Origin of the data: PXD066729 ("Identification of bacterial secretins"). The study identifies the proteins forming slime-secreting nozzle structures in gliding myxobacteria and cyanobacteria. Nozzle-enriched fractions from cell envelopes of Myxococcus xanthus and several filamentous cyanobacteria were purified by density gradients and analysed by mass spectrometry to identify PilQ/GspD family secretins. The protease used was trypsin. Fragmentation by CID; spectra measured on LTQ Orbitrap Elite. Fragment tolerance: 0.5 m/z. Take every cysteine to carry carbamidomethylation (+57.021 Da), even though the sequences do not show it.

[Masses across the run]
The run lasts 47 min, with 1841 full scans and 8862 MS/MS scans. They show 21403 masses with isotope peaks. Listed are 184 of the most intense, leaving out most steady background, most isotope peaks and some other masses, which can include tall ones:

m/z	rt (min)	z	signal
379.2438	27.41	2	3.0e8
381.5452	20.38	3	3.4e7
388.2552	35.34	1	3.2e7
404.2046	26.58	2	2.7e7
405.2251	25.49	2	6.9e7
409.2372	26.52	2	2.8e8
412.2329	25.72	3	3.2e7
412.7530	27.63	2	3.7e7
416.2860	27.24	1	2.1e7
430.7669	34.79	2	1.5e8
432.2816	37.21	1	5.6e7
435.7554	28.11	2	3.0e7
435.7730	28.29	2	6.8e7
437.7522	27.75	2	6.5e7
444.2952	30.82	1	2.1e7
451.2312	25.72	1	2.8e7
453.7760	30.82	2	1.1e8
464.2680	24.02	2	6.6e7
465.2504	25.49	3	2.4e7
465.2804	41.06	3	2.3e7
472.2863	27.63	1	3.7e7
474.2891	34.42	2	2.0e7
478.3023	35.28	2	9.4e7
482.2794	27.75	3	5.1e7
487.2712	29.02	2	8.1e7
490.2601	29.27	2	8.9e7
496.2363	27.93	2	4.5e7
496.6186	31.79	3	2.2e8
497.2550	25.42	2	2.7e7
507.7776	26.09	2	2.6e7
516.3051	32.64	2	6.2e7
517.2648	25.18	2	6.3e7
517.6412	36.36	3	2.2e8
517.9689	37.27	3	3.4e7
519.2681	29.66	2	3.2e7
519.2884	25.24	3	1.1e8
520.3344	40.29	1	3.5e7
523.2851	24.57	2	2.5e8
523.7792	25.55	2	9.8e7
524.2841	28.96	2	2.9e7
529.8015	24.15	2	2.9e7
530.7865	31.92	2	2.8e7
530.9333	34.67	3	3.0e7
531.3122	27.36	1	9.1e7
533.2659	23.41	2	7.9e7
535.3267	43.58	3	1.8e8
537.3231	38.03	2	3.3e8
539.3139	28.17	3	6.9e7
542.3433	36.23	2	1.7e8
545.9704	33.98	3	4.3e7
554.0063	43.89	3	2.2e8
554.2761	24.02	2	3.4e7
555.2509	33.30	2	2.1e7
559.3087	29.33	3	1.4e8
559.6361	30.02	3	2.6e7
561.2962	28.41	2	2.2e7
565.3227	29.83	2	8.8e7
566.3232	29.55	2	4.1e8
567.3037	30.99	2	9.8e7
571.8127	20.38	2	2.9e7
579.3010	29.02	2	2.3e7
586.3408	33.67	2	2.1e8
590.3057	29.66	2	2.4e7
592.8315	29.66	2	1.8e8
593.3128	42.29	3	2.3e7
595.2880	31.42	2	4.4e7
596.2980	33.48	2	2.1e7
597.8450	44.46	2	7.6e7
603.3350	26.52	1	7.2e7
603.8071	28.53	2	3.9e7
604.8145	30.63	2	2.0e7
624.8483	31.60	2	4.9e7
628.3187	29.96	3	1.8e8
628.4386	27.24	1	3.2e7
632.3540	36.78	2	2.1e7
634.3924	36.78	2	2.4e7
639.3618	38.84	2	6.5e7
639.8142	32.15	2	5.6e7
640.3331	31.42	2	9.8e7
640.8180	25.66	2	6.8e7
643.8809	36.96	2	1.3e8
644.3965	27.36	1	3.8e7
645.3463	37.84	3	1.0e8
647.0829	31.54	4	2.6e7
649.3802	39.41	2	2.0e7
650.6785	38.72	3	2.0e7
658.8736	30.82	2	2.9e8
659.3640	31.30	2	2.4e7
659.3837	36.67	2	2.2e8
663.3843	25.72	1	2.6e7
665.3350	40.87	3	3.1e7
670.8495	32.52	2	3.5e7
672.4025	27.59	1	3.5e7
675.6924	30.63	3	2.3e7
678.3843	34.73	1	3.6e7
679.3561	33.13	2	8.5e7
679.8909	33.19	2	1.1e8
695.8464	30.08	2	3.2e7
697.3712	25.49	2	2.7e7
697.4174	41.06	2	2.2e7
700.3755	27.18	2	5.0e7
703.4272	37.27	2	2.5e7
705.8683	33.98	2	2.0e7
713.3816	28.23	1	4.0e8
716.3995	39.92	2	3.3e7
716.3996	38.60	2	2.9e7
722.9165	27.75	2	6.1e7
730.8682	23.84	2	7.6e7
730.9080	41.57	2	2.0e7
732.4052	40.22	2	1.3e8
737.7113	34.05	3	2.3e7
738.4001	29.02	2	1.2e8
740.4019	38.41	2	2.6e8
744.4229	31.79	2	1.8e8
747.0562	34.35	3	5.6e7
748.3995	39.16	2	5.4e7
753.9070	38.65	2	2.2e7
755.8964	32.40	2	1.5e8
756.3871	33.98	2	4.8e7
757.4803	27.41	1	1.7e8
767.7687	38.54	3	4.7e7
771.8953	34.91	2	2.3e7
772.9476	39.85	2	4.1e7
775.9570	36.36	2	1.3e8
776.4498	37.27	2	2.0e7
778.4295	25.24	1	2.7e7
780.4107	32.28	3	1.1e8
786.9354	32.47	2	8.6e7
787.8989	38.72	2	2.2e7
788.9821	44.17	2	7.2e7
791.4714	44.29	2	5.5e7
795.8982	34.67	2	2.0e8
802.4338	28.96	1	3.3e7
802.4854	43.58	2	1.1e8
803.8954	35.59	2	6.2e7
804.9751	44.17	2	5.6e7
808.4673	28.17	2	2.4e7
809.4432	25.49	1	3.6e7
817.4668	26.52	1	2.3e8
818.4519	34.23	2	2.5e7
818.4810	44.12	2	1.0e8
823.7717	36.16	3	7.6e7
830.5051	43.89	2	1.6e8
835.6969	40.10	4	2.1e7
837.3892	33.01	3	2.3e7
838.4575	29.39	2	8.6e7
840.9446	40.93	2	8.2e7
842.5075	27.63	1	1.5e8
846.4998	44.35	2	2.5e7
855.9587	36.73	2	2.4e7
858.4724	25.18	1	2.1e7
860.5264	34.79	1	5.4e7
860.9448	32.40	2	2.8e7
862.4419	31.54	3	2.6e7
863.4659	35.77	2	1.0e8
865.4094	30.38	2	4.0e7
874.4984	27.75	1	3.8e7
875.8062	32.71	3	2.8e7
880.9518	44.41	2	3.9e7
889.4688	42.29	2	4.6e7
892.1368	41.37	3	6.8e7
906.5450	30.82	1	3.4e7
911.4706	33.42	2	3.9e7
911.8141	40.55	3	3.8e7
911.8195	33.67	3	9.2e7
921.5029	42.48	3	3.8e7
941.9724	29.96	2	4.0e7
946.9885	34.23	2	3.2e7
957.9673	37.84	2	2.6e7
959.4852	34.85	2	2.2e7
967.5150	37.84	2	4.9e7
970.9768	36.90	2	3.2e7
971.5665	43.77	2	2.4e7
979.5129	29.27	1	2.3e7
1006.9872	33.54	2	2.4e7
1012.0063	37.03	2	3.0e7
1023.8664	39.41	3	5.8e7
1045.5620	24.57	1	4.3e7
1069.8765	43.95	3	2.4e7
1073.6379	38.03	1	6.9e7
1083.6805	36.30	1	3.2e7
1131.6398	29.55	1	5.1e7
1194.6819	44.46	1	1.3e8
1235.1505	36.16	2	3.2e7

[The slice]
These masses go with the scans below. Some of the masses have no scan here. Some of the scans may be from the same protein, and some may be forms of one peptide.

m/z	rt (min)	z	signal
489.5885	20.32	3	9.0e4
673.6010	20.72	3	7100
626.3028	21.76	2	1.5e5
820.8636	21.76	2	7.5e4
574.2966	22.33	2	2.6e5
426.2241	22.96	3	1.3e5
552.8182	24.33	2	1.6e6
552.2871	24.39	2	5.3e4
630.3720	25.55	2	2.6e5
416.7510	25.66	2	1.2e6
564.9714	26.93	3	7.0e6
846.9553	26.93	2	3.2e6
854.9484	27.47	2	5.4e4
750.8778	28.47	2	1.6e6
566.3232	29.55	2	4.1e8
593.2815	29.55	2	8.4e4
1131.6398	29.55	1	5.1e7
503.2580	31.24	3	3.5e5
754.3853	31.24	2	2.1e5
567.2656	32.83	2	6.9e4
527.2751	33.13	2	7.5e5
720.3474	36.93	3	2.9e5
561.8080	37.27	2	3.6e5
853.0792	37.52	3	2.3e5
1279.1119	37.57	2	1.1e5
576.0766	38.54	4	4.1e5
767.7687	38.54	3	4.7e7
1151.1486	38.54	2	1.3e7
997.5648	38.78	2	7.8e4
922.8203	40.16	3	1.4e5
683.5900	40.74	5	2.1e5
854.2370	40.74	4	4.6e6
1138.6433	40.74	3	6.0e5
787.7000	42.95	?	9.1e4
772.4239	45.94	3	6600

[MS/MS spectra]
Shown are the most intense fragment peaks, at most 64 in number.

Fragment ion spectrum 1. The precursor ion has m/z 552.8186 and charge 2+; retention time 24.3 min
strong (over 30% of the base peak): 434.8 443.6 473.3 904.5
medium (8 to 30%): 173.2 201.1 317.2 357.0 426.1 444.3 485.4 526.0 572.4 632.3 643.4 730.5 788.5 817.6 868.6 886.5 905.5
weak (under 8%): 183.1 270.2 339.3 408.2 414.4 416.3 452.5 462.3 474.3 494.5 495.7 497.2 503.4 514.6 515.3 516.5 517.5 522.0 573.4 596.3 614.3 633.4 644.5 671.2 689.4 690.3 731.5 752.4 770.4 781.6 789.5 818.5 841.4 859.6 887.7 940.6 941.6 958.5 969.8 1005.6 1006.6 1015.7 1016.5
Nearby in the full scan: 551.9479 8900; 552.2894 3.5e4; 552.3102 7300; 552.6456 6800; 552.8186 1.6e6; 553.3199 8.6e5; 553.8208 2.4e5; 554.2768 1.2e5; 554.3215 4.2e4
What each peak is:
317.2 → y(3)
416.3 → y(4)
473.3 → y(5)
572.4 → y(6)
643.4 → y(7)
730.5 → y(8)
817.6 → y(9)
904.5 → y(10)
1005.6 → y(11)
503.4 → y(11)^2
201.1 → b(2)
462.3 → b(5)
632.3 → b(7)
689.4 → b(8)
788.5 → b(9)
859.6 → b(10)
958.5 → b(11)
886.5 → y(10)-H2O
183.1 → b(2)-H2O
270.2 → b(3)-H2O
444.3 → b(5)-H2O
515.3 → b(6)-H2O
614.3 → b(7)-H2O
770.4 → b(9)-H2O
841.4 → b(10)-H2O
940.6 → b(11)-H2O
173.2 → a(2)
474.3 → y(5) iso1
573.4 → y(6) iso1
633.4 → b(7) iso1
644.5 → y(7) iso1
731.5 → y(8) iso1
789.5 → b(9) iso1
818.5 → y(9) iso1
887.7 → y(10)-H2O iso1
905.5 → y(10) iso1
1006.6 → y(11) iso1
Ranked matches: {"VTSSSAVGVAVK": "99%"}

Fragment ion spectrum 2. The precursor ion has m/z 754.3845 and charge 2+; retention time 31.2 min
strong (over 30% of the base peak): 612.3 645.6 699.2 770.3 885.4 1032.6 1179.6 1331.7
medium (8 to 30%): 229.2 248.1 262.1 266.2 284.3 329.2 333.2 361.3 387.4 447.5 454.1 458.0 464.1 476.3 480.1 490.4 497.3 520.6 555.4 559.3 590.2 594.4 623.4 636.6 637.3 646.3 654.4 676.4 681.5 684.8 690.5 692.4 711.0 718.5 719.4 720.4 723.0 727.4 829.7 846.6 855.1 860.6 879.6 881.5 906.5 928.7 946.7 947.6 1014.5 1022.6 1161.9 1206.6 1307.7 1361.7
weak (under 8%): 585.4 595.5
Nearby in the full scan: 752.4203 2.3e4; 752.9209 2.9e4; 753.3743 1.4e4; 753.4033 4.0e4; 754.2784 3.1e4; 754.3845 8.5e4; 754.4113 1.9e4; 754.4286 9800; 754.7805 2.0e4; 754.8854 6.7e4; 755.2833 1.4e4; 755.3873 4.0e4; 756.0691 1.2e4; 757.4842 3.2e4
What each peak is:
284.3 → y(2)
555.4 → y(5)
612.3 → y(6)
699.2 → y(7)
770.3 → y(8)
885.4 → y(9)
1032.6 → y(10)
1179.6 → y(11)
1307.7 → y(12)
654.4 → y(12)^2
711.0 → y(13)^2
329.2 → b(3)
476.3 → b(4)
623.4 → b(5)
1361.7 → b(13)
266.2 → y(2)-H2O
594.4 → y(6)-H2O
1014.5 → y(10)-H2O
645.6 → y(12)-H2O^2
1206.6 → b(12)-H2O
681.5 → b(13)^2 or y(7)-H2O
Ranked matches: {"SLQFFDASGTAVHK": "99%"}

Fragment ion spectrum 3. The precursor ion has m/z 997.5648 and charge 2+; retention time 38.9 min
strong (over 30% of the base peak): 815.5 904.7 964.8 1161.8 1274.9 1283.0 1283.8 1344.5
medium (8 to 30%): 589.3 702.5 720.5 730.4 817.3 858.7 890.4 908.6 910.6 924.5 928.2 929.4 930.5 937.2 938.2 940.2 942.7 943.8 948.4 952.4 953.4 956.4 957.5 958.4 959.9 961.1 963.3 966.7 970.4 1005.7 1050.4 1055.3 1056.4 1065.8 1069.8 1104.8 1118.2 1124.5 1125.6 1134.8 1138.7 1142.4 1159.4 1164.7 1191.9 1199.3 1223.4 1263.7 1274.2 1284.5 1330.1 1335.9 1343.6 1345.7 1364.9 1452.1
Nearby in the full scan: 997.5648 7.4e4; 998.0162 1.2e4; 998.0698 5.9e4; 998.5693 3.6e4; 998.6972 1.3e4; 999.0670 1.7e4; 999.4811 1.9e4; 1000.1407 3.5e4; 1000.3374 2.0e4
Compared with scan 1, this peptide measures about 889.49 Da heavier. Shared peaks include that scan's y(8), y(10) and y(11).
What each peak is:
730.4 → y(8)
904.7 → y(10)
1005.7 → y(11)
1104.8 → y(12)
1161.8 → y(13)
1274.9 → y(14)
720.5 → b(7)
890.4 → b(9)
589.3 → b(6)-H2O
702.5 → b(7)-H2O
815.5 → b(8)-H2O
Ranked matches: {"YALTGTIIGVTSSSAVGVAVK": "90%"}

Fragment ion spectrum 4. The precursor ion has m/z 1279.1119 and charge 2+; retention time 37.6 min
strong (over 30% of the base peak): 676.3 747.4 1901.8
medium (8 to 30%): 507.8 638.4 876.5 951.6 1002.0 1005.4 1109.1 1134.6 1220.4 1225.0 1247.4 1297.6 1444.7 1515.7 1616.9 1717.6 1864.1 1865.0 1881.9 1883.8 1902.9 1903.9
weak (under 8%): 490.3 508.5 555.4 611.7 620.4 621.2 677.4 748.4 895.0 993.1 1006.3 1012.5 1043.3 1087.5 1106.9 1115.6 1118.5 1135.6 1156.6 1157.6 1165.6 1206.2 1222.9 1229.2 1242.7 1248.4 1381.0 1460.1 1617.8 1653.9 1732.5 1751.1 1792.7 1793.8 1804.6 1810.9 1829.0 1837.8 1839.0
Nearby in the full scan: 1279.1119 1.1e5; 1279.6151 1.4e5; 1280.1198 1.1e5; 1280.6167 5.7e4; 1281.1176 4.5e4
What each peak is:
508.5 → y(4)
676.3 → y(6)
747.4 → y(7)
876.5 → y(8)
1005.4 → y(9)
1134.6 → y(10)
1297.6 → y(11)
1444.7 → y(12)
1515.7 → y(13)
1616.9 → y(14)
1717.6 → y(15)
1804.6 → y(16)
1901.8 → y(17)
951.6 → y(17)^2
1002.0 → y(18)^2
1109.1 → y(20)^2
1165.6 → y(21)^2
1222.9 → y(22)^2
555.4 → b(5)
1810.9 → b(16)
1881.9 → b(17)
490.3 → y(4)-H2O
1883.8 → y(17)-H2O
638.4 → b(6)-H2O
1242.7 → b(12)-H2O
1792.7 → b(16)-H2O
1864.1 → b(17)-H2O
1653.9 → a(15)
677.4 → y(6) iso1
748.4 → y(7) iso1
1006.3 → y(9) iso1
1135.6 → y(10) iso1
1617.8 → y(14) iso1
1865.0 → b(17)-H2O iso1
1902.9 → y(17) iso1
Ranked matches: {"LNLLTTPSTTAM(ox)YEEEAPAGEFR": "99%"}

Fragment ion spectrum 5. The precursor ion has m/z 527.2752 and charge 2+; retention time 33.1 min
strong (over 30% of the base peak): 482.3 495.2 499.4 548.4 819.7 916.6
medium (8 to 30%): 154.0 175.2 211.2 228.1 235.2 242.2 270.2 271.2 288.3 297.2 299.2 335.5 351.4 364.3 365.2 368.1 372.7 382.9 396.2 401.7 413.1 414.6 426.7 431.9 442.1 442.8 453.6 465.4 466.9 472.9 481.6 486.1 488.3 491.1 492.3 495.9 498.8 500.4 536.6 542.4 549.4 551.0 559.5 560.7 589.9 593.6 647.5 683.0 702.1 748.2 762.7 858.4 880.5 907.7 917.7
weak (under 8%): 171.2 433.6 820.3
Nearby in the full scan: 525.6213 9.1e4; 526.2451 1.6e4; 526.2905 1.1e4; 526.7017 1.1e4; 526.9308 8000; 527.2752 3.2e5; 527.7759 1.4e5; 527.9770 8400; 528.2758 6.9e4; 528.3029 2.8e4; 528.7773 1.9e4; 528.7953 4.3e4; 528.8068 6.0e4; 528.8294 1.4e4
What each peak is:
175.2 → y(1)
288.3 → y(2)
548.4 → y(4)
647.5 → y(5)
762.7 → y(6)
819.7 → y(7)
235.2 → b(2)
488.3 → b(5)-H2O
549.4 → y(4) iso1
Ranked matches: {"M(ox)SGDVFIIR": "99%"}

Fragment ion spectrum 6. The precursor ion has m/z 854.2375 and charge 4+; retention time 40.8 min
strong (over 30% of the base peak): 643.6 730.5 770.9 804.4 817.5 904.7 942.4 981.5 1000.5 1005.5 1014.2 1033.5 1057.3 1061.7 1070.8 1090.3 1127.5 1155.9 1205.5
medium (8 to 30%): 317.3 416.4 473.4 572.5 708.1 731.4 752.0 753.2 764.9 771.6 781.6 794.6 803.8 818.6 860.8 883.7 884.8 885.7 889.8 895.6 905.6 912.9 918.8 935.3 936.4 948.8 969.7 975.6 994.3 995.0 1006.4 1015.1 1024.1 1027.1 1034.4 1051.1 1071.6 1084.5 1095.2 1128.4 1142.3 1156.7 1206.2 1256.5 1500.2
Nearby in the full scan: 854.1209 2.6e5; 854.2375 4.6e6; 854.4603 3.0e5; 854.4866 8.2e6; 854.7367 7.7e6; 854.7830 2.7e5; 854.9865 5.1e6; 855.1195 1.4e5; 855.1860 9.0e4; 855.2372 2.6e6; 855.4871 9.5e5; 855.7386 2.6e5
Relative to scan 3, this peptide measures about 1419.81 Da heavier. The peaks in common include that scan's y(8), y(10) and y(11).
What each peak is:
317.3 → y(3)
416.4 → y(4)
473.4 → y(5)
572.5 → y(6)
643.6 → y(7)
730.5 → y(8)
817.5 → y(9)
904.7 → y(10)
1005.5 → y(11)
884.8 → b(17)^2
935.3 → b(18)^2
1014.2 → b(20)^2
1070.8 → b(21)^2
1127.5 → b(22)^2
752.0 → b(22)^3
1155.9 → b(23)^2
770.9 → b(23)^3
1205.5 → b(24)^2
981.5 → b(30)^3
1500.2 → b(31)^2
1000.5 → b(31)^3
1033.5 → b(32)^3
1057.3 → b(33)^3
1090.3 → b(34)^3
1142.3 → y(24)-H2O^2
1061.7 → b(21)-H2O^2
731.4 → y(8) iso1
818.6 → y(9) iso1
905.6 → y(10) iso1
1006.4 → y(11) iso1
Ranked matches: {"VELLTAGTTARHGIYALTGTIIGVTSSSAVGVAVK": "99%"}

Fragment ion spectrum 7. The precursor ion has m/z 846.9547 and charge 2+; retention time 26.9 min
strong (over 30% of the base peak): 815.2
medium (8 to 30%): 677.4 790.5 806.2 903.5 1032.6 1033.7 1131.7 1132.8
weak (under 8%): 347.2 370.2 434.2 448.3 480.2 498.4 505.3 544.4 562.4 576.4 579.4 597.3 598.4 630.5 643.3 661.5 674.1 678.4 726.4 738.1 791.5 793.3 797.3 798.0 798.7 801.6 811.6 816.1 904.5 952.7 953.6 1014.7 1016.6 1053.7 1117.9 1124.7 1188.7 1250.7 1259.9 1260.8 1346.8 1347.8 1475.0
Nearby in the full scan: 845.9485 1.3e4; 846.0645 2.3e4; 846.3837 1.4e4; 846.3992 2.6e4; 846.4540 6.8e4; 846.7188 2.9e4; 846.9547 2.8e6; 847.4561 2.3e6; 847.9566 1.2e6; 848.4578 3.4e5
What each peak is:
448.3 → y(4)
505.3 → y(5)
576.4 → y(6)
677.4 → y(7)
790.5 → y(8)
1032.6 → y(10)
1131.7 → y(11)
1259.9 → y(12)
738.1 → y(15)^2
661.5 → b(7)
1016.6 → b(10)
1188.7 → b(12)
1014.7 → y(10)-H2O
643.3 → b(7)-H2O
903.5 → y(9) or b(9)
678.4 → y(7) iso1
791.5 → y(8) iso1
1033.7 → y(10) iso1
1132.8 → y(11) iso1
1260.8 → y(12) iso1
Ranked matches: {"AM(ox)GASKVELLTAGTTAR": "99%"}

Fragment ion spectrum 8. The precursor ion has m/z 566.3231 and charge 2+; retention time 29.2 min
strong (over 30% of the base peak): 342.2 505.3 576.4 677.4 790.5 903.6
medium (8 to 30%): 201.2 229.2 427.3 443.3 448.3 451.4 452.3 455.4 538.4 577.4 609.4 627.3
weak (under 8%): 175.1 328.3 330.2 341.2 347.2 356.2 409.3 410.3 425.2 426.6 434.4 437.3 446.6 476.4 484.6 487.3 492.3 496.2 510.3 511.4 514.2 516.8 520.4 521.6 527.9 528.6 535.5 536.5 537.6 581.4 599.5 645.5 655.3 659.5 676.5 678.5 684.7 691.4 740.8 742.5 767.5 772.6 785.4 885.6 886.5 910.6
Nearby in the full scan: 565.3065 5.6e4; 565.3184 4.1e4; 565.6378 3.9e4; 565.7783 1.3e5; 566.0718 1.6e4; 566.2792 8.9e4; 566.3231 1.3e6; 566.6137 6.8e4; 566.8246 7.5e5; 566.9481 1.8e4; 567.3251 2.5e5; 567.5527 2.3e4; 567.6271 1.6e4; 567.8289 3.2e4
Relative to scan 7, this peptide measures about 561.26 Da lighter. Recurring here: scan 7's y(4), y(5), y(6), y(7) and y(8). Moved by the same mass: scan 7's b(10) to 455.4 (b(4) here), b(12) to 627.3 (b(6) here).
What each peak is:
175.1 → y(1)
347.2 → y(3)
448.3 → y(4)
505.3 → y(5)
576.4 → y(6)
677.4 → y(7)
790.5 → y(8)
903.6 → y(9)
452.3 → y(9)^2
229.2 → b(2)
342.2 → b(3)
455.4 → b(4)
627.3 → b(6)
785.4 → b(8)
487.3 → y(5)-H2O
772.6 → y(8)-H2O
885.6 → y(9)-H2O
443.3 → y(9)-H2O^2
437.3 → b(4)-H2O
538.4 → b(5)-H2O
609.4 → b(6)-H2O
767.5 → b(8)-H2O
201.2 → a(2)
427.3 → a(4)
577.4 → y(6) iso1
678.5 → y(7) iso1
Ranked matches: {"VELLTAGTTAR": "99%"}

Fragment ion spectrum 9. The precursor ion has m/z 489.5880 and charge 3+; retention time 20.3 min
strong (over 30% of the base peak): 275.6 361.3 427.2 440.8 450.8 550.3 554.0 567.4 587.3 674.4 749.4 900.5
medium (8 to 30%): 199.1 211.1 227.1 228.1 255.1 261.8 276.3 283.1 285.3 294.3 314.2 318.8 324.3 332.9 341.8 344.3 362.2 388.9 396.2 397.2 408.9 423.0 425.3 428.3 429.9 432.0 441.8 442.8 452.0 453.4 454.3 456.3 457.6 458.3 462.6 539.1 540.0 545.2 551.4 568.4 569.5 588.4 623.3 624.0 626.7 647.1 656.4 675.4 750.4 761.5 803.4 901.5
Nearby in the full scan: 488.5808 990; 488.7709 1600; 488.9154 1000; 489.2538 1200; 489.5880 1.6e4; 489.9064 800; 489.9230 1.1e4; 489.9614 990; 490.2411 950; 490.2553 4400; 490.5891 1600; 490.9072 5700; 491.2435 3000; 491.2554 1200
What each peak is:
361.3 → y(2)
587.3 → y(4)
674.4 → y(5)
803.4 → y(6)
900.5 → y(7)
450.8 → y(7)^2
285.3 → b(2)
567.4 → b(5)
332.9 → b(6)^2
397.2 → b(7)^2
440.8 → b(8)^2
554.0 → b(10)^2
344.3 → y(2)-NH3
550.3 → b(5)-NH3
294.3 → y(4)^2 or b(8)^3
647.1 → b(11)^2 or y(11)-H2O^2
362.2 → y(2) iso1
551.4 → b(5)-NH3 iso1
568.4 → b(5) iso1
588.4 → y(4) iso1
675.4 → y(5) iso1
901.5 → y(7) iso1
Ranked matches: {"RKPGQPESPEWR": "99%"}

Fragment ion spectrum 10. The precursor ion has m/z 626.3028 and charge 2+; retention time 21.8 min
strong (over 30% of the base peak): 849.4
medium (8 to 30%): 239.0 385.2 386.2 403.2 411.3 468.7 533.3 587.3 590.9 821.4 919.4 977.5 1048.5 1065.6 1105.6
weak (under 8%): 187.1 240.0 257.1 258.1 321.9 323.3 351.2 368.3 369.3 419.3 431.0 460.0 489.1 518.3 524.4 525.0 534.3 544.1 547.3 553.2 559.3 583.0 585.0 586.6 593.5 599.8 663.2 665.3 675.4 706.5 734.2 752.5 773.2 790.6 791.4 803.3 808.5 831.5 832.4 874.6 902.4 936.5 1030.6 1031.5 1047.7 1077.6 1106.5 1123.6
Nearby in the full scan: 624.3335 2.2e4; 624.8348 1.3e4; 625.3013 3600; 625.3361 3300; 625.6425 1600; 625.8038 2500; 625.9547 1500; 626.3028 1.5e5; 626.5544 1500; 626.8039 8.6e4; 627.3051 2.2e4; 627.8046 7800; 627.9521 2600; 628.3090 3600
What each peak is: nothing assigned
Ranked matches: no reliable match

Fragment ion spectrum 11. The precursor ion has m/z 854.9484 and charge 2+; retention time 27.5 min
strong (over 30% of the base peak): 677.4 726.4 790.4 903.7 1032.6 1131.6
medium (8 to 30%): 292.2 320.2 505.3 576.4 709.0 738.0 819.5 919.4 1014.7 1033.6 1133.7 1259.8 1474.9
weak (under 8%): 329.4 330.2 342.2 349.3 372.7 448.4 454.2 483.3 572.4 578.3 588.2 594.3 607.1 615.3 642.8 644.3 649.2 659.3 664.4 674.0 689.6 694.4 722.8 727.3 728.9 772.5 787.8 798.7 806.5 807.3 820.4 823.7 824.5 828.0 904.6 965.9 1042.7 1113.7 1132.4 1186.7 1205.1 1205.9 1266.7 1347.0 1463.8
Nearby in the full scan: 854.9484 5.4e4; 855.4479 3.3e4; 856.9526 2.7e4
Compared with scan 7, this peptide measures about 15.99 Da heavier. Recurring here: that scan's y(4), y(5), y(6), y(8), y(11), y(12) and y(15)^2.
What each peak is:
448.4 → y(4)
505.3 → y(5)
576.4 → y(6)
790.4 → y(8)
903.7 → y(9)
1131.6 → y(11)
1259.8 → y(12)
674.0 → y(13)^2
1474.9 → y(15)
738.0 → y(15)^2
819.5 → y(16)^2
292.2 → b(3)
578.3 → b(6)
806.5 → b(8)
919.4 → b(9)
1133.7 → b(11)
1463.8 → b(15)
330.2 → y(3)-NH3
772.5 → y(8)-H2O
1113.7 → y(11)-H2O
1186.7 → b(12)-H2O
677.4 → y(7) or b(7)
1014.7 → y(10)-H2O or b(10)-H2O
1032.6 → y(10) or b(10)
904.6 → y(9) iso1
1132.4 → y(11) iso1
Ranked matches: {"AM(diox)GASKVELLTAGTTAR": "90%"}

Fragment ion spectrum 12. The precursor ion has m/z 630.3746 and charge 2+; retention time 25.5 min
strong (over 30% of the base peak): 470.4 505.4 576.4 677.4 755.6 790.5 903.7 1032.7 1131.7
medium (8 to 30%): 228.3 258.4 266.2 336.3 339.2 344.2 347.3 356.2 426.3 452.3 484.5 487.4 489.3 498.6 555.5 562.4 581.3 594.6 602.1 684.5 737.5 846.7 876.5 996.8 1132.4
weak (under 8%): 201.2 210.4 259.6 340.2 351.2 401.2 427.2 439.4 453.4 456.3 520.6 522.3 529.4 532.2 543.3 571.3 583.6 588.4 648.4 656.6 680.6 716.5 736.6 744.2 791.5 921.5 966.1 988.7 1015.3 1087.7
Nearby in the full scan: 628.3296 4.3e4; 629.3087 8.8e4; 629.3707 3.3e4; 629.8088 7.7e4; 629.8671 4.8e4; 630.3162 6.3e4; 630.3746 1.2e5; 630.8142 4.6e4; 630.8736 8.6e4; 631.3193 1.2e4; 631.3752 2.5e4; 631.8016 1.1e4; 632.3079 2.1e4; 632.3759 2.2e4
Against scan 8, the neutral mass is about 128.10 Da heavier. Recurring here: that scan's y(3), y(5), y(6), y(7), y(8) and y(9). Shifted by that mass: scan 8's b(3) to 470.4 (b(4) here), b(4) to 583.6 (b(5) here), b(6) to 755.6 (b(7) here).
What each peak is:
347.3 → y(3)
505.4 → y(5)
576.4 → y(6)
677.4 → y(7)
790.5 → y(8)
903.7 → y(9)
1032.7 → y(10)
1131.7 → y(11)
228.3 → b(2)
470.4 → b(4)
583.6 → b(5)
684.5 → b(6)
755.6 → b(7)
487.4 → y(5)-H2O
210.4 → b(2)-H2O
737.5 → b(7)-H2O
555.5 → a(5)
339.2 → b(3)-H2O or y(7)^2
452.3 → b(4)-H2O or y(9)^2
791.5 → y(8) iso1
Ranked matches: {"KVELLTAGTTAR": "99%"}

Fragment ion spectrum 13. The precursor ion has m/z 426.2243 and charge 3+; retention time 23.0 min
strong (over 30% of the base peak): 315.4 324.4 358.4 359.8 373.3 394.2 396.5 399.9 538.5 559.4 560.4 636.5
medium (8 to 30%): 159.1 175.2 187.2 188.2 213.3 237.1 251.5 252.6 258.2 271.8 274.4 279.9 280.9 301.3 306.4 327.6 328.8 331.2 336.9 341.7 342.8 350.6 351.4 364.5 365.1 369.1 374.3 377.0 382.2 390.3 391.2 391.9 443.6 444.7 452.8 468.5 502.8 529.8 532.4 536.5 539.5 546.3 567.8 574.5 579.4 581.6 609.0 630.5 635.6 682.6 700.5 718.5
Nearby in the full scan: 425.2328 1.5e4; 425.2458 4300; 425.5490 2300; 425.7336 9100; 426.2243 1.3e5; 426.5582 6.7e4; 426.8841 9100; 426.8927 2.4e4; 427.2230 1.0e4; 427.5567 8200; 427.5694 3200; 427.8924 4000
What each peak is:
175.2 → y(1)
274.4 → y(2)
373.3 → y(3)
559.4 → y(4)
630.5 → y(5)
187.2 → b(2)
718.5 → b(7)
452.8 → b(8)^2
315.4 → b(6)-H2O^2 or y(5)^2
324.4 → b(6)^2 or b(3)
159.1 → Imm-W
374.3 → y(3) iso1
Ranked matches: {"ADHVHSAWVVR": "99%"}

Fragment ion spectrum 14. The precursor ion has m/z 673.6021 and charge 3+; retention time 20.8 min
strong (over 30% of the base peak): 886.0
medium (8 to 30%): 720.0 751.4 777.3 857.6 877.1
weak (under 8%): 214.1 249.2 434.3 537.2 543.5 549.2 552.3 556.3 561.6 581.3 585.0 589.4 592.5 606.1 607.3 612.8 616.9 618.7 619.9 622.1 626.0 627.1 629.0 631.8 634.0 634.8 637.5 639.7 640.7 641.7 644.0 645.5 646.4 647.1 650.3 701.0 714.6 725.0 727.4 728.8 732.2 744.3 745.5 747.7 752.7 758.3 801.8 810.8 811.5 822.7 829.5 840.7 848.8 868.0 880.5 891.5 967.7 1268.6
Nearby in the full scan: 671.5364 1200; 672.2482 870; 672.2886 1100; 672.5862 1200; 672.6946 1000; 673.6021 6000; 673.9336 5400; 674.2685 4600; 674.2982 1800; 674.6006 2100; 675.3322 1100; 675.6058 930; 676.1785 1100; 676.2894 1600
What each peak is:
434.3 → y(3)
650.3 → y(5)
751.4 → y(6)
619.9 → y(10)^2
720.0 → y(12)^2
777.3 → y(13)^2
857.6 → y(14)^2
886.0 → y(15)^2
249.2 → b(2)
581.3 → b(5)
877.1 → y(15)-H2O^2
Ranked matches: {"TM(ox)GCDAERDSETTDVCR": "99%"}

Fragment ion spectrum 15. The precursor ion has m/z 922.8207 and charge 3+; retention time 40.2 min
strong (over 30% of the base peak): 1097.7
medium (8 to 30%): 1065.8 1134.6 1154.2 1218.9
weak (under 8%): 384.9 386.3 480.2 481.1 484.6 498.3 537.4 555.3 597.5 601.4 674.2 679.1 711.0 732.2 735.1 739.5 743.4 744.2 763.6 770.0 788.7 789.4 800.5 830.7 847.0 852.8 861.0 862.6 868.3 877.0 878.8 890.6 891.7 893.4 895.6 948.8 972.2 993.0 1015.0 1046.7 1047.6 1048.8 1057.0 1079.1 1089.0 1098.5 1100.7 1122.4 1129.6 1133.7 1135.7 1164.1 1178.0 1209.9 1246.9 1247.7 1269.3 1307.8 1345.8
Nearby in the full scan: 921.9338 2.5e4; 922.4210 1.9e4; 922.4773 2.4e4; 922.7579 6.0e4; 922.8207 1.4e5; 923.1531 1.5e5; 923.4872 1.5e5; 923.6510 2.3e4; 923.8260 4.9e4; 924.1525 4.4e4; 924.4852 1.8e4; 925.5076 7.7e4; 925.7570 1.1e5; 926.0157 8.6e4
What each peak is:
711.0 → y(13)^2
739.5 → y(14)^2
1097.7 → y(20)^2
1154.2 → y(21)^2
1218.9 → y(22)^2
1269.3 → y(23)^2
1133.7 → b(21)^2
1134.6 → y(10)-H2O
555.3 → b(6)-H2O
Ranked matches: {"ASATELPIM(ox)IFVGNPGCIQIHTGPVK": "90%"}

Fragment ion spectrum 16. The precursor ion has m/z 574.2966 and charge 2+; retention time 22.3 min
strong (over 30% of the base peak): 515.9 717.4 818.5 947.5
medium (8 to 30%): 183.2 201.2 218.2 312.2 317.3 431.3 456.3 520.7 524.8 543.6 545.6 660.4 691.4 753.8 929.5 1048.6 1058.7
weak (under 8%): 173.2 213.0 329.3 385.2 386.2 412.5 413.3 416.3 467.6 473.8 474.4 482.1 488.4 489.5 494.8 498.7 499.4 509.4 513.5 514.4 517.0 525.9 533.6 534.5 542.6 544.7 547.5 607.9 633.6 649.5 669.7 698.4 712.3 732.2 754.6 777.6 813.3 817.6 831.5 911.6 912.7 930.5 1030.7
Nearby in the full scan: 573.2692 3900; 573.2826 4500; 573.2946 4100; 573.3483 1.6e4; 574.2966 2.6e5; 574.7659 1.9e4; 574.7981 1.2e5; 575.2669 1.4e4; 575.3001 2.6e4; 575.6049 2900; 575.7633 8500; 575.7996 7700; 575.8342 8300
What each peak is:
218.2 → y(2)
317.3 → y(3)
416.3 → y(4)
660.4 → y(6)
717.4 → y(7)
818.5 → y(8)
947.5 → y(9)
474.4 → y(9)^2
1048.6 → y(10)
524.8 → y(10)^2
201.2 → b(2)
431.3 → b(4)
488.4 → b(5)
831.5 → b(8)
929.5 → y(9)-H2O
515.9 → y(10)-H2O^2
183.2 → b(2)-H2O
312.2 → b(3)-H2O
413.3 → b(4)-H2O
173.2 → a(2)
Ranked matches: {"VTETGDEVVAK": "99%"}

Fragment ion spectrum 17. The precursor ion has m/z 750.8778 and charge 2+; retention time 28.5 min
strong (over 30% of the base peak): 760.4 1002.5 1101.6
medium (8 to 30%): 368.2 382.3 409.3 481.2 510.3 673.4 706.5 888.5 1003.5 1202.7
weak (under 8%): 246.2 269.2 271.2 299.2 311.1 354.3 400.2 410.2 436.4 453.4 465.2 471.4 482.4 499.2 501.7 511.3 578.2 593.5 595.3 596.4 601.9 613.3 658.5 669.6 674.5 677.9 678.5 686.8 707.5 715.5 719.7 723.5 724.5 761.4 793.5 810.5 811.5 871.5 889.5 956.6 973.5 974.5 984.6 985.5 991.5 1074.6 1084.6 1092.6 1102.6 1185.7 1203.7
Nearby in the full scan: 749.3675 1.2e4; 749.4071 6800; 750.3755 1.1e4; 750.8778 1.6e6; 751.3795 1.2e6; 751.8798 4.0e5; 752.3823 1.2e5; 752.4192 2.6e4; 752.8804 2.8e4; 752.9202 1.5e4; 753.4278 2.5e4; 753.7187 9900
What each peak is:
246.2 → y(2)
409.3 → y(3)
510.3 → y(4)
673.4 → y(5)
760.4 → y(6)
888.5 → y(7)
1002.5 → y(8)
1101.6 → y(9)
1202.7 → y(10)
601.9 → y(10)^2
299.2 → b(4)
400.2 → b(5)
613.3 → b(7)
991.5 → b(10)
1092.6 → b(11)
871.5 → y(7)-NH3
984.6 → y(8)-H2O
985.5 → y(8)-NH3
1084.6 → y(9)-NH3
706.5 → y(13)-H2O^2
382.3 → b(5)-H2O
481.2 → b(6)-H2O
595.3 → b(7)-H2O
723.5 → b(8)-H2O
810.5 → b(9)-H2O
973.5 → b(10)-H2O
1074.6 → b(11)-H2O
271.2 → a(4)
471.4 → a(6)
410.2 → y(3) iso1
482.4 → b(6)-H2O iso1
511.3 → y(4) iso1
674.5 → y(5) iso1
761.4 → y(6) iso1
889.5 → y(7) iso1
1003.5 → y(8) iso1
1102.6 → y(9) iso1
1203.7 → y(10) iso1
Ranked matches: {"AGGLTVNQSYTYAR": "99%"}

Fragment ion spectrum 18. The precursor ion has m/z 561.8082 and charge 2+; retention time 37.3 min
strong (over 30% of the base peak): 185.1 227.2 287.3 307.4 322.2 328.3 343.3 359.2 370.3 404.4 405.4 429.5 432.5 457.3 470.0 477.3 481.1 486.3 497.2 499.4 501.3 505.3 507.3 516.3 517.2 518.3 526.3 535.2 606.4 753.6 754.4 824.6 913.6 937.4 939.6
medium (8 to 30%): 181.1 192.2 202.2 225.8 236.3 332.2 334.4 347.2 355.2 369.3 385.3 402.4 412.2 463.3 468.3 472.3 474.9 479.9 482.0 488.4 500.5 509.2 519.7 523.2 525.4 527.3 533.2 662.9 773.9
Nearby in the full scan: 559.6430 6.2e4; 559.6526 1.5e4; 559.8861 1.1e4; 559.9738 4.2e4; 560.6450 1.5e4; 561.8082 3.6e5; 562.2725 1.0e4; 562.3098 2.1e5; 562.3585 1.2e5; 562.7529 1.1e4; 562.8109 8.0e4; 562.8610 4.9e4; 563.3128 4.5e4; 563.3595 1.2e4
What each peak is:
322.2 → y(2)
535.2 → y(4)
606.4 → y(5)
753.6 → y(6)
824.6 → y(7)
470.0 → y(8)^2
526.3 → y(9)^2
185.1 → b(2)
370.3 → b(4)
517.2 → b(5) or y(4)-H2O
Ranked matches: {"ALNAFANVFR": "99%"}

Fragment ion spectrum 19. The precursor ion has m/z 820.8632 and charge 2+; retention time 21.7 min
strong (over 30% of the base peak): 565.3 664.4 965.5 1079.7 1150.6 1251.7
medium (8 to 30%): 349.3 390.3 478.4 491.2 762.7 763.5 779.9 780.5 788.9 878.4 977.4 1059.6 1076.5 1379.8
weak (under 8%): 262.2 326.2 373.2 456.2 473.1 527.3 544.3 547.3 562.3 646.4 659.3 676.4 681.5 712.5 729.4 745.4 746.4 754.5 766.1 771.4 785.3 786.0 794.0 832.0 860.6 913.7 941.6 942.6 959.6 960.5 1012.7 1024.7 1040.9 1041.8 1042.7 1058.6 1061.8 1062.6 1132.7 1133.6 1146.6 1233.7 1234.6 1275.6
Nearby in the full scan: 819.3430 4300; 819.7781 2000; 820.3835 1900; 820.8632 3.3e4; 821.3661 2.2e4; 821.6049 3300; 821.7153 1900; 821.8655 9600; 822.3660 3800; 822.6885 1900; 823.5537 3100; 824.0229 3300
What each peak is:
349.3 → y(3)
478.4 → y(4)
565.3 → y(5)
664.4 → y(6)
763.5 → y(7)
965.5 → y(9)
1079.7 → y(10)
1150.6 → y(11)
1251.7 → y(12)
390.3 → b(3)
491.2 → b(4)
562.3 → b(5)
676.4 → b(6)
977.4 → b(9)
1076.5 → b(10)
547.3 → y(5)-H2O
646.4 → y(6)-H2O
1062.6 → y(10)-NH3
1132.7 → y(11)-H2O
1133.6 → y(11)-NH3
1233.7 → y(12)-H2O
373.2 → b(3)-NH3
544.3 → b(5)-H2O
659.3 → b(6)-NH3
959.6 → b(9)-H2O
960.5 → b(9)-NH3
1058.6 → b(10)-H2O
1059.6 → b(10)-NH3
1146.6 → b(11)-NH3
1275.6 → b(12)-NH3
878.4 → b(8) or y(8)
1379.8 → y(13) or b(13)
Ranked matches: {"M(ox)NQTANSDVVSESSR": "99%"}

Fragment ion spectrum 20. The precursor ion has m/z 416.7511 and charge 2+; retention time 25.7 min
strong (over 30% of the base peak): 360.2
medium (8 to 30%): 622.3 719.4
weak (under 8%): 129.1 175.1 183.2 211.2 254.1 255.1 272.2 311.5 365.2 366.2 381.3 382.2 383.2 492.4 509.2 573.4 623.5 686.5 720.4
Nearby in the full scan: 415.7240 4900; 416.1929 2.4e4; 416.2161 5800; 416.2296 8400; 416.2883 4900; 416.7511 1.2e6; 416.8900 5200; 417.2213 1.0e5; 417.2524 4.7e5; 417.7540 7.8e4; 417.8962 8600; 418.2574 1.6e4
What each peak is:
381.3 → y(3)
509.2 → y(4)
255.1 → y(4)^2
622.3 → y(5)
719.4 → y(6)
360.2 → y(6)^2
211.2 → b(2)
686.5 → b(6)
183.2 → a(2)
623.5 → y(5) iso1
720.4 → y(6) iso1
Ranked matches: {"IPIQYAK": "99%"}

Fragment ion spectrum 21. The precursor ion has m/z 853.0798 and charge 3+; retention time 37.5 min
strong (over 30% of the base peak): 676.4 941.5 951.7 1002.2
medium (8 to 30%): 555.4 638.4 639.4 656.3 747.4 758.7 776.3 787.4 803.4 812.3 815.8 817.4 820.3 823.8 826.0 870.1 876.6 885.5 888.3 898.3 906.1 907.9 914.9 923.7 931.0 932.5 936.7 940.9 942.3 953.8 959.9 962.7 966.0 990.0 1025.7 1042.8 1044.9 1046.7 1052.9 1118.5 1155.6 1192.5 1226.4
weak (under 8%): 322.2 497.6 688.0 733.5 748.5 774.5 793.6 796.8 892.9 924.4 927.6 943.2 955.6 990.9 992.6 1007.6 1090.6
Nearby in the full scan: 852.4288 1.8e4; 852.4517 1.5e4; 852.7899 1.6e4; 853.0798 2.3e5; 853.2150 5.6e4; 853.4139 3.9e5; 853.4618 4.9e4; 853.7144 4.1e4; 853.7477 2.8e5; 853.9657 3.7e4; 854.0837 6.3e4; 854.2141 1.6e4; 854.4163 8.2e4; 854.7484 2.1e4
The same neutral mass as scan 4, at another charge and at about the same time. The peaks in common include that scan's b(5), y(6), y(7), y(8), y(17)^2 and y(18)^2.
What each peak is:
322.2 → y(2)
676.4 → y(6)
747.4 → y(7)
876.6 → y(8)
758.7 → y(13)^2
951.7 → y(17)^2
1002.2 → y(18)^2
1052.9 → y(19)^2
555.4 → b(5)
656.3 → b(6)
906.1 → b(16)^2
990.0 → b(18)^2
1025.7 → b(19)^2
1118.5 → b(21)^2
1192.5 → b(22)^2
638.4 → b(6)-H2O
924.4 → b(9)-NH3
932.5 → b(17)-H2O^2
941.5 → b(9) or b(17)^2
748.5 → y(7) iso1
Ranked matches: {"LNLLTTPSTTAM(ox)YEEEAPAGEFR": "90%"}

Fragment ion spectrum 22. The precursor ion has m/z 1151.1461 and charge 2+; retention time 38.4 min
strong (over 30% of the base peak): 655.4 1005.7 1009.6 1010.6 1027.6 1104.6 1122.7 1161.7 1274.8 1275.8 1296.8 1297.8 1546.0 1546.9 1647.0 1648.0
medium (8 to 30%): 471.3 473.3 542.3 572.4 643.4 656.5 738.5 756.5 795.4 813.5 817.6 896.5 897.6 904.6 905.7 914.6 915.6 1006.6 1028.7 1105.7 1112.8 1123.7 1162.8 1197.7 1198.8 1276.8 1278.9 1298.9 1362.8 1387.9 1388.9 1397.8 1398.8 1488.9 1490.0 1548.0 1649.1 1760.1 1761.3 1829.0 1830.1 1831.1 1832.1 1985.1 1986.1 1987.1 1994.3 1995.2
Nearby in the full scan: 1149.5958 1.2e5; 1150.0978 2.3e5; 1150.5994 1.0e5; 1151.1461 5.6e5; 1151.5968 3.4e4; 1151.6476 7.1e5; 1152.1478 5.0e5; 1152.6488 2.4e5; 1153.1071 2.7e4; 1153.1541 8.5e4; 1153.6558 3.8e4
Relative to scan 3, this peptide measures about 307.16 Da heavier. Recurring here: that scan's y(10), y(11), y(12), y(13) and y(14). Shifted by that mass: scan 3's b(7) to 1027.6 (b(10) here), b(9) to 1197.7 (b(12) here).
What each peak is:
473.3 → y(5)
572.4 → y(6)
643.4 → y(7)
817.6 → y(9)
904.6 → y(10)
1005.7 → y(11)
1104.6 → y(12)
1161.7 → y(13)
1274.8 → y(14)
1387.9 → y(15)
1488.9 → y(16)
1546.0 → y(17)
1647.0 → y(18)
1760.1 → y(19)
1994.3 → y(21)
471.3 → b(4)
542.3 → b(5)
655.4 → b(6)
756.5 → b(7)
813.5 → b(8)
914.6 → b(9)
1027.6 → b(10)
1197.7 → b(12)
1296.8 → b(13)
1397.8 → b(14)
1829.0 → b(19)
1985.1 → b(21)
738.5 → b(7)-H2O
795.4 → b(8)-H2O
896.5 → b(9)-H2O
1009.6 → b(10)-H2O
1122.7 → b(11)-H2O
1112.8 → a(11)
656.5 → b(6) iso1
897.6 → b(9)-H2O iso1
905.7 → y(10) iso1
915.6 → b(9) iso1
1006.6 → y(11) iso1
1010.6 → b(10)-H2O iso1
1028.7 → b(10) iso1
1105.7 → y(12) iso1
1123.7 → b(11)-H2O iso1
1162.8 → y(13) iso1
1198.8 → b(12) iso1
1275.8 → y(14) iso1
1297.8 → b(13) iso1
1388.9 → y(15) iso1
1398.8 → b(14) iso1
1490.0 → y(16) iso1
1546.9 → y(17) iso1
1648.0 → y(18) iso1
1761.3 → y(19) iso1
1830.1 → b(19) iso1
1986.1 → b(21) iso1
1995.2 → y(21) iso1
Ranked matches: {"HGIYALTGTIIGVTSSSAVGVAVK": "99%"}

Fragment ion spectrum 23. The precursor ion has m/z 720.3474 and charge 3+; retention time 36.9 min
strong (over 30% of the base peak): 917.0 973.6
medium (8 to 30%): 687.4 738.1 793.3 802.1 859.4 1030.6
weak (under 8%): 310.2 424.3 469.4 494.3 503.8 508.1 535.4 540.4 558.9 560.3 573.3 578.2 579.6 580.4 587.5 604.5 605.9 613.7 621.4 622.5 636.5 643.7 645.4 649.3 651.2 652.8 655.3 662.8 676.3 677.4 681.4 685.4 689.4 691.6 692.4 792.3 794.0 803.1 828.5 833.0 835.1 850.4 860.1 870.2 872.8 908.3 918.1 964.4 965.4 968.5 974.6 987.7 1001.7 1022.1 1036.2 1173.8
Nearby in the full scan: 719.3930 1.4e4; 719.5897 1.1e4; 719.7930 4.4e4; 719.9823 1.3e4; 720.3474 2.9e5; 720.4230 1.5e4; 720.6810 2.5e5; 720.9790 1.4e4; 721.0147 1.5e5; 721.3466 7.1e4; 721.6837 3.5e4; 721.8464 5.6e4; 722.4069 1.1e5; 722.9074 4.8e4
What each peak is:
621.4 → y(5)
558.9 → y(9)^2
738.1 → y(13)^2
802.1 → y(14)^2
859.4 → y(15)^2
917.0 → y(16)^2
973.6 → y(17)^2
1030.6 → y(18)^2
685.4 → b(6)
310.2 → b(3)-NH3
687.4 → y(12)^2 or y(18)^3
793.3 → y(14)-H2O^2 or y(14)-NH3^2
Ranked matches: {"VNIDDQTSLGDHGWDIAFR": "99%"}

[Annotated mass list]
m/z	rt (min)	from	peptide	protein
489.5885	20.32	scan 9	RKPGQPESPEWR	hemS
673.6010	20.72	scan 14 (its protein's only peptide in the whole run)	TM(ox)GCDAERDSETTDVCR	murA (rests on one peptide)
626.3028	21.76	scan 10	unknown	-
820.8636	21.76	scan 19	M(ox)NQTANSDVVSESSR	hemS
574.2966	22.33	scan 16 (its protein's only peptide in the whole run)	VTETGDEVVAK	ATPase, AAA family (Q1CVV9) (rests on one peptide)
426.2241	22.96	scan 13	ADHVHSAWVVR	hemS
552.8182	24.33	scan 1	VTSSSAVGVAVK	Lipoprotein (Q1CXN6)
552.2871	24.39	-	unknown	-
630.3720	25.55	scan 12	KVELLTAGTTAR	Lipoprotein (Q1CXN6)
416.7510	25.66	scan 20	IPIQYAK	secY
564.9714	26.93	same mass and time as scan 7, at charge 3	AM(ox)GASKVELLTAGTTAR	Lipoprotein (Q1CXN6)
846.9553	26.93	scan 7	AM(ox)GASKVELLTAGTTAR	Lipoprotein (Q1CXN6)
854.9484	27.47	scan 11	AM(diox)GASKVELLTAGTTAR	Lipoprotein (Q1CXN6)
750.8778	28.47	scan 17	AGGLTVNQSYTYAR	Uncharacterized protein (Q1CXW5)
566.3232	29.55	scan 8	VELLTAGTTAR	Lipoprotein (Q1CXN6)
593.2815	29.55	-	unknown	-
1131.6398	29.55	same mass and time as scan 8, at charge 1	VELLTAGTTAR	Lipoprotein (Q1CXN6)
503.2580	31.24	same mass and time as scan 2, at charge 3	SLQFFDASGTAVHK	hemS
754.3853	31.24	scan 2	SLQFFDASGTAVHK	hemS
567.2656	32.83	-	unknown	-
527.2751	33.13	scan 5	M(ox)SGDVFIIR	Uncharacterized protein (Q1CXW5)
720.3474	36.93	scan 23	VNIDDQTSLGDHGWDIAFR	Uncharacterized protein (Q1CXW5)
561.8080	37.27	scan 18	ALNAFANVFR	secY
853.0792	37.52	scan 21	LNLLTTPSTTAM(ox)YEEEAPAGEFR	Uncharacterized protein (Q1CXW5)
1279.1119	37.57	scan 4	LNLLTTPSTTAM(ox)YEEEAPAGEFR	Uncharacterized protein (Q1CXW5)
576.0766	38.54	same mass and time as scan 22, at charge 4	HGIYALTGTIIGVTSSSAVGVAVK	Lipoprotein (Q1CXN6)
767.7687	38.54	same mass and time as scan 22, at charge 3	HGIYALTGTIIGVTSSSAVGVAVK	Lipoprotein (Q1CXN6)
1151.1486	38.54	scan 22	HGIYALTGTIIGVTSSSAVGVAVK	Lipoprotein (Q1CXN6)
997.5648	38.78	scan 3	YALTGTIIGVTSSSAVGVAVK	Lipoprotein (Q1CXN6)
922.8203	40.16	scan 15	ASATELPIM(ox)IFVGNPGCIQIHTGPVK	hemS
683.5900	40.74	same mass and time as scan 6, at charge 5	VELLTAGTTARHGIYALTGTIIGVTSSSAVGVAVK	Lipoprotein (Q1CXN6)
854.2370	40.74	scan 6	VELLTAGTTARHGIYALTGTIIGVTSSSAVGVAVK	Lipoprotein (Q1CXN6)
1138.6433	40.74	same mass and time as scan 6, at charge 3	VELLTAGTTARHGIYALTGTIIGVTSSSAVGVAVK	Lipoprotein (Q1CXN6)
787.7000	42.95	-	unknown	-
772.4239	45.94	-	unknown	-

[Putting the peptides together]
- Scans 1, 3, 6, 7, 8, 11, 12 and 22: 7 peptides of Lipoprotein (MXAN_6720, Q1CXN6, Myxococcus xanthus). These scans cover residues 75-115 of its 115 residues.
- Scans 2, 9, 13, 15 and 19: 5 peptides of Hemin transport protein HemS (hemS, Q1DCP8, Myxococcus xanthus). These scans cover residues 1-15, 135-148, 249-274, 296-306 and 334-345 of its 362 residues.
- Scans 4, 5, 17, 21 and 23: 4 peptides of Uncharacterized protein (MXAN_6641, Q1CXW5, Myxococcus xanthus). These scans cover residues 138-160, 167-180, 189-207 and 284-292 of its 340 residues.
- Scans 18 and 20: 2 peptides of Protein translocase subunit SecY (secY, Q1D755, Myxococcus xanthus). These scans cover residues 2-11 and 250-256 of its 448 residues.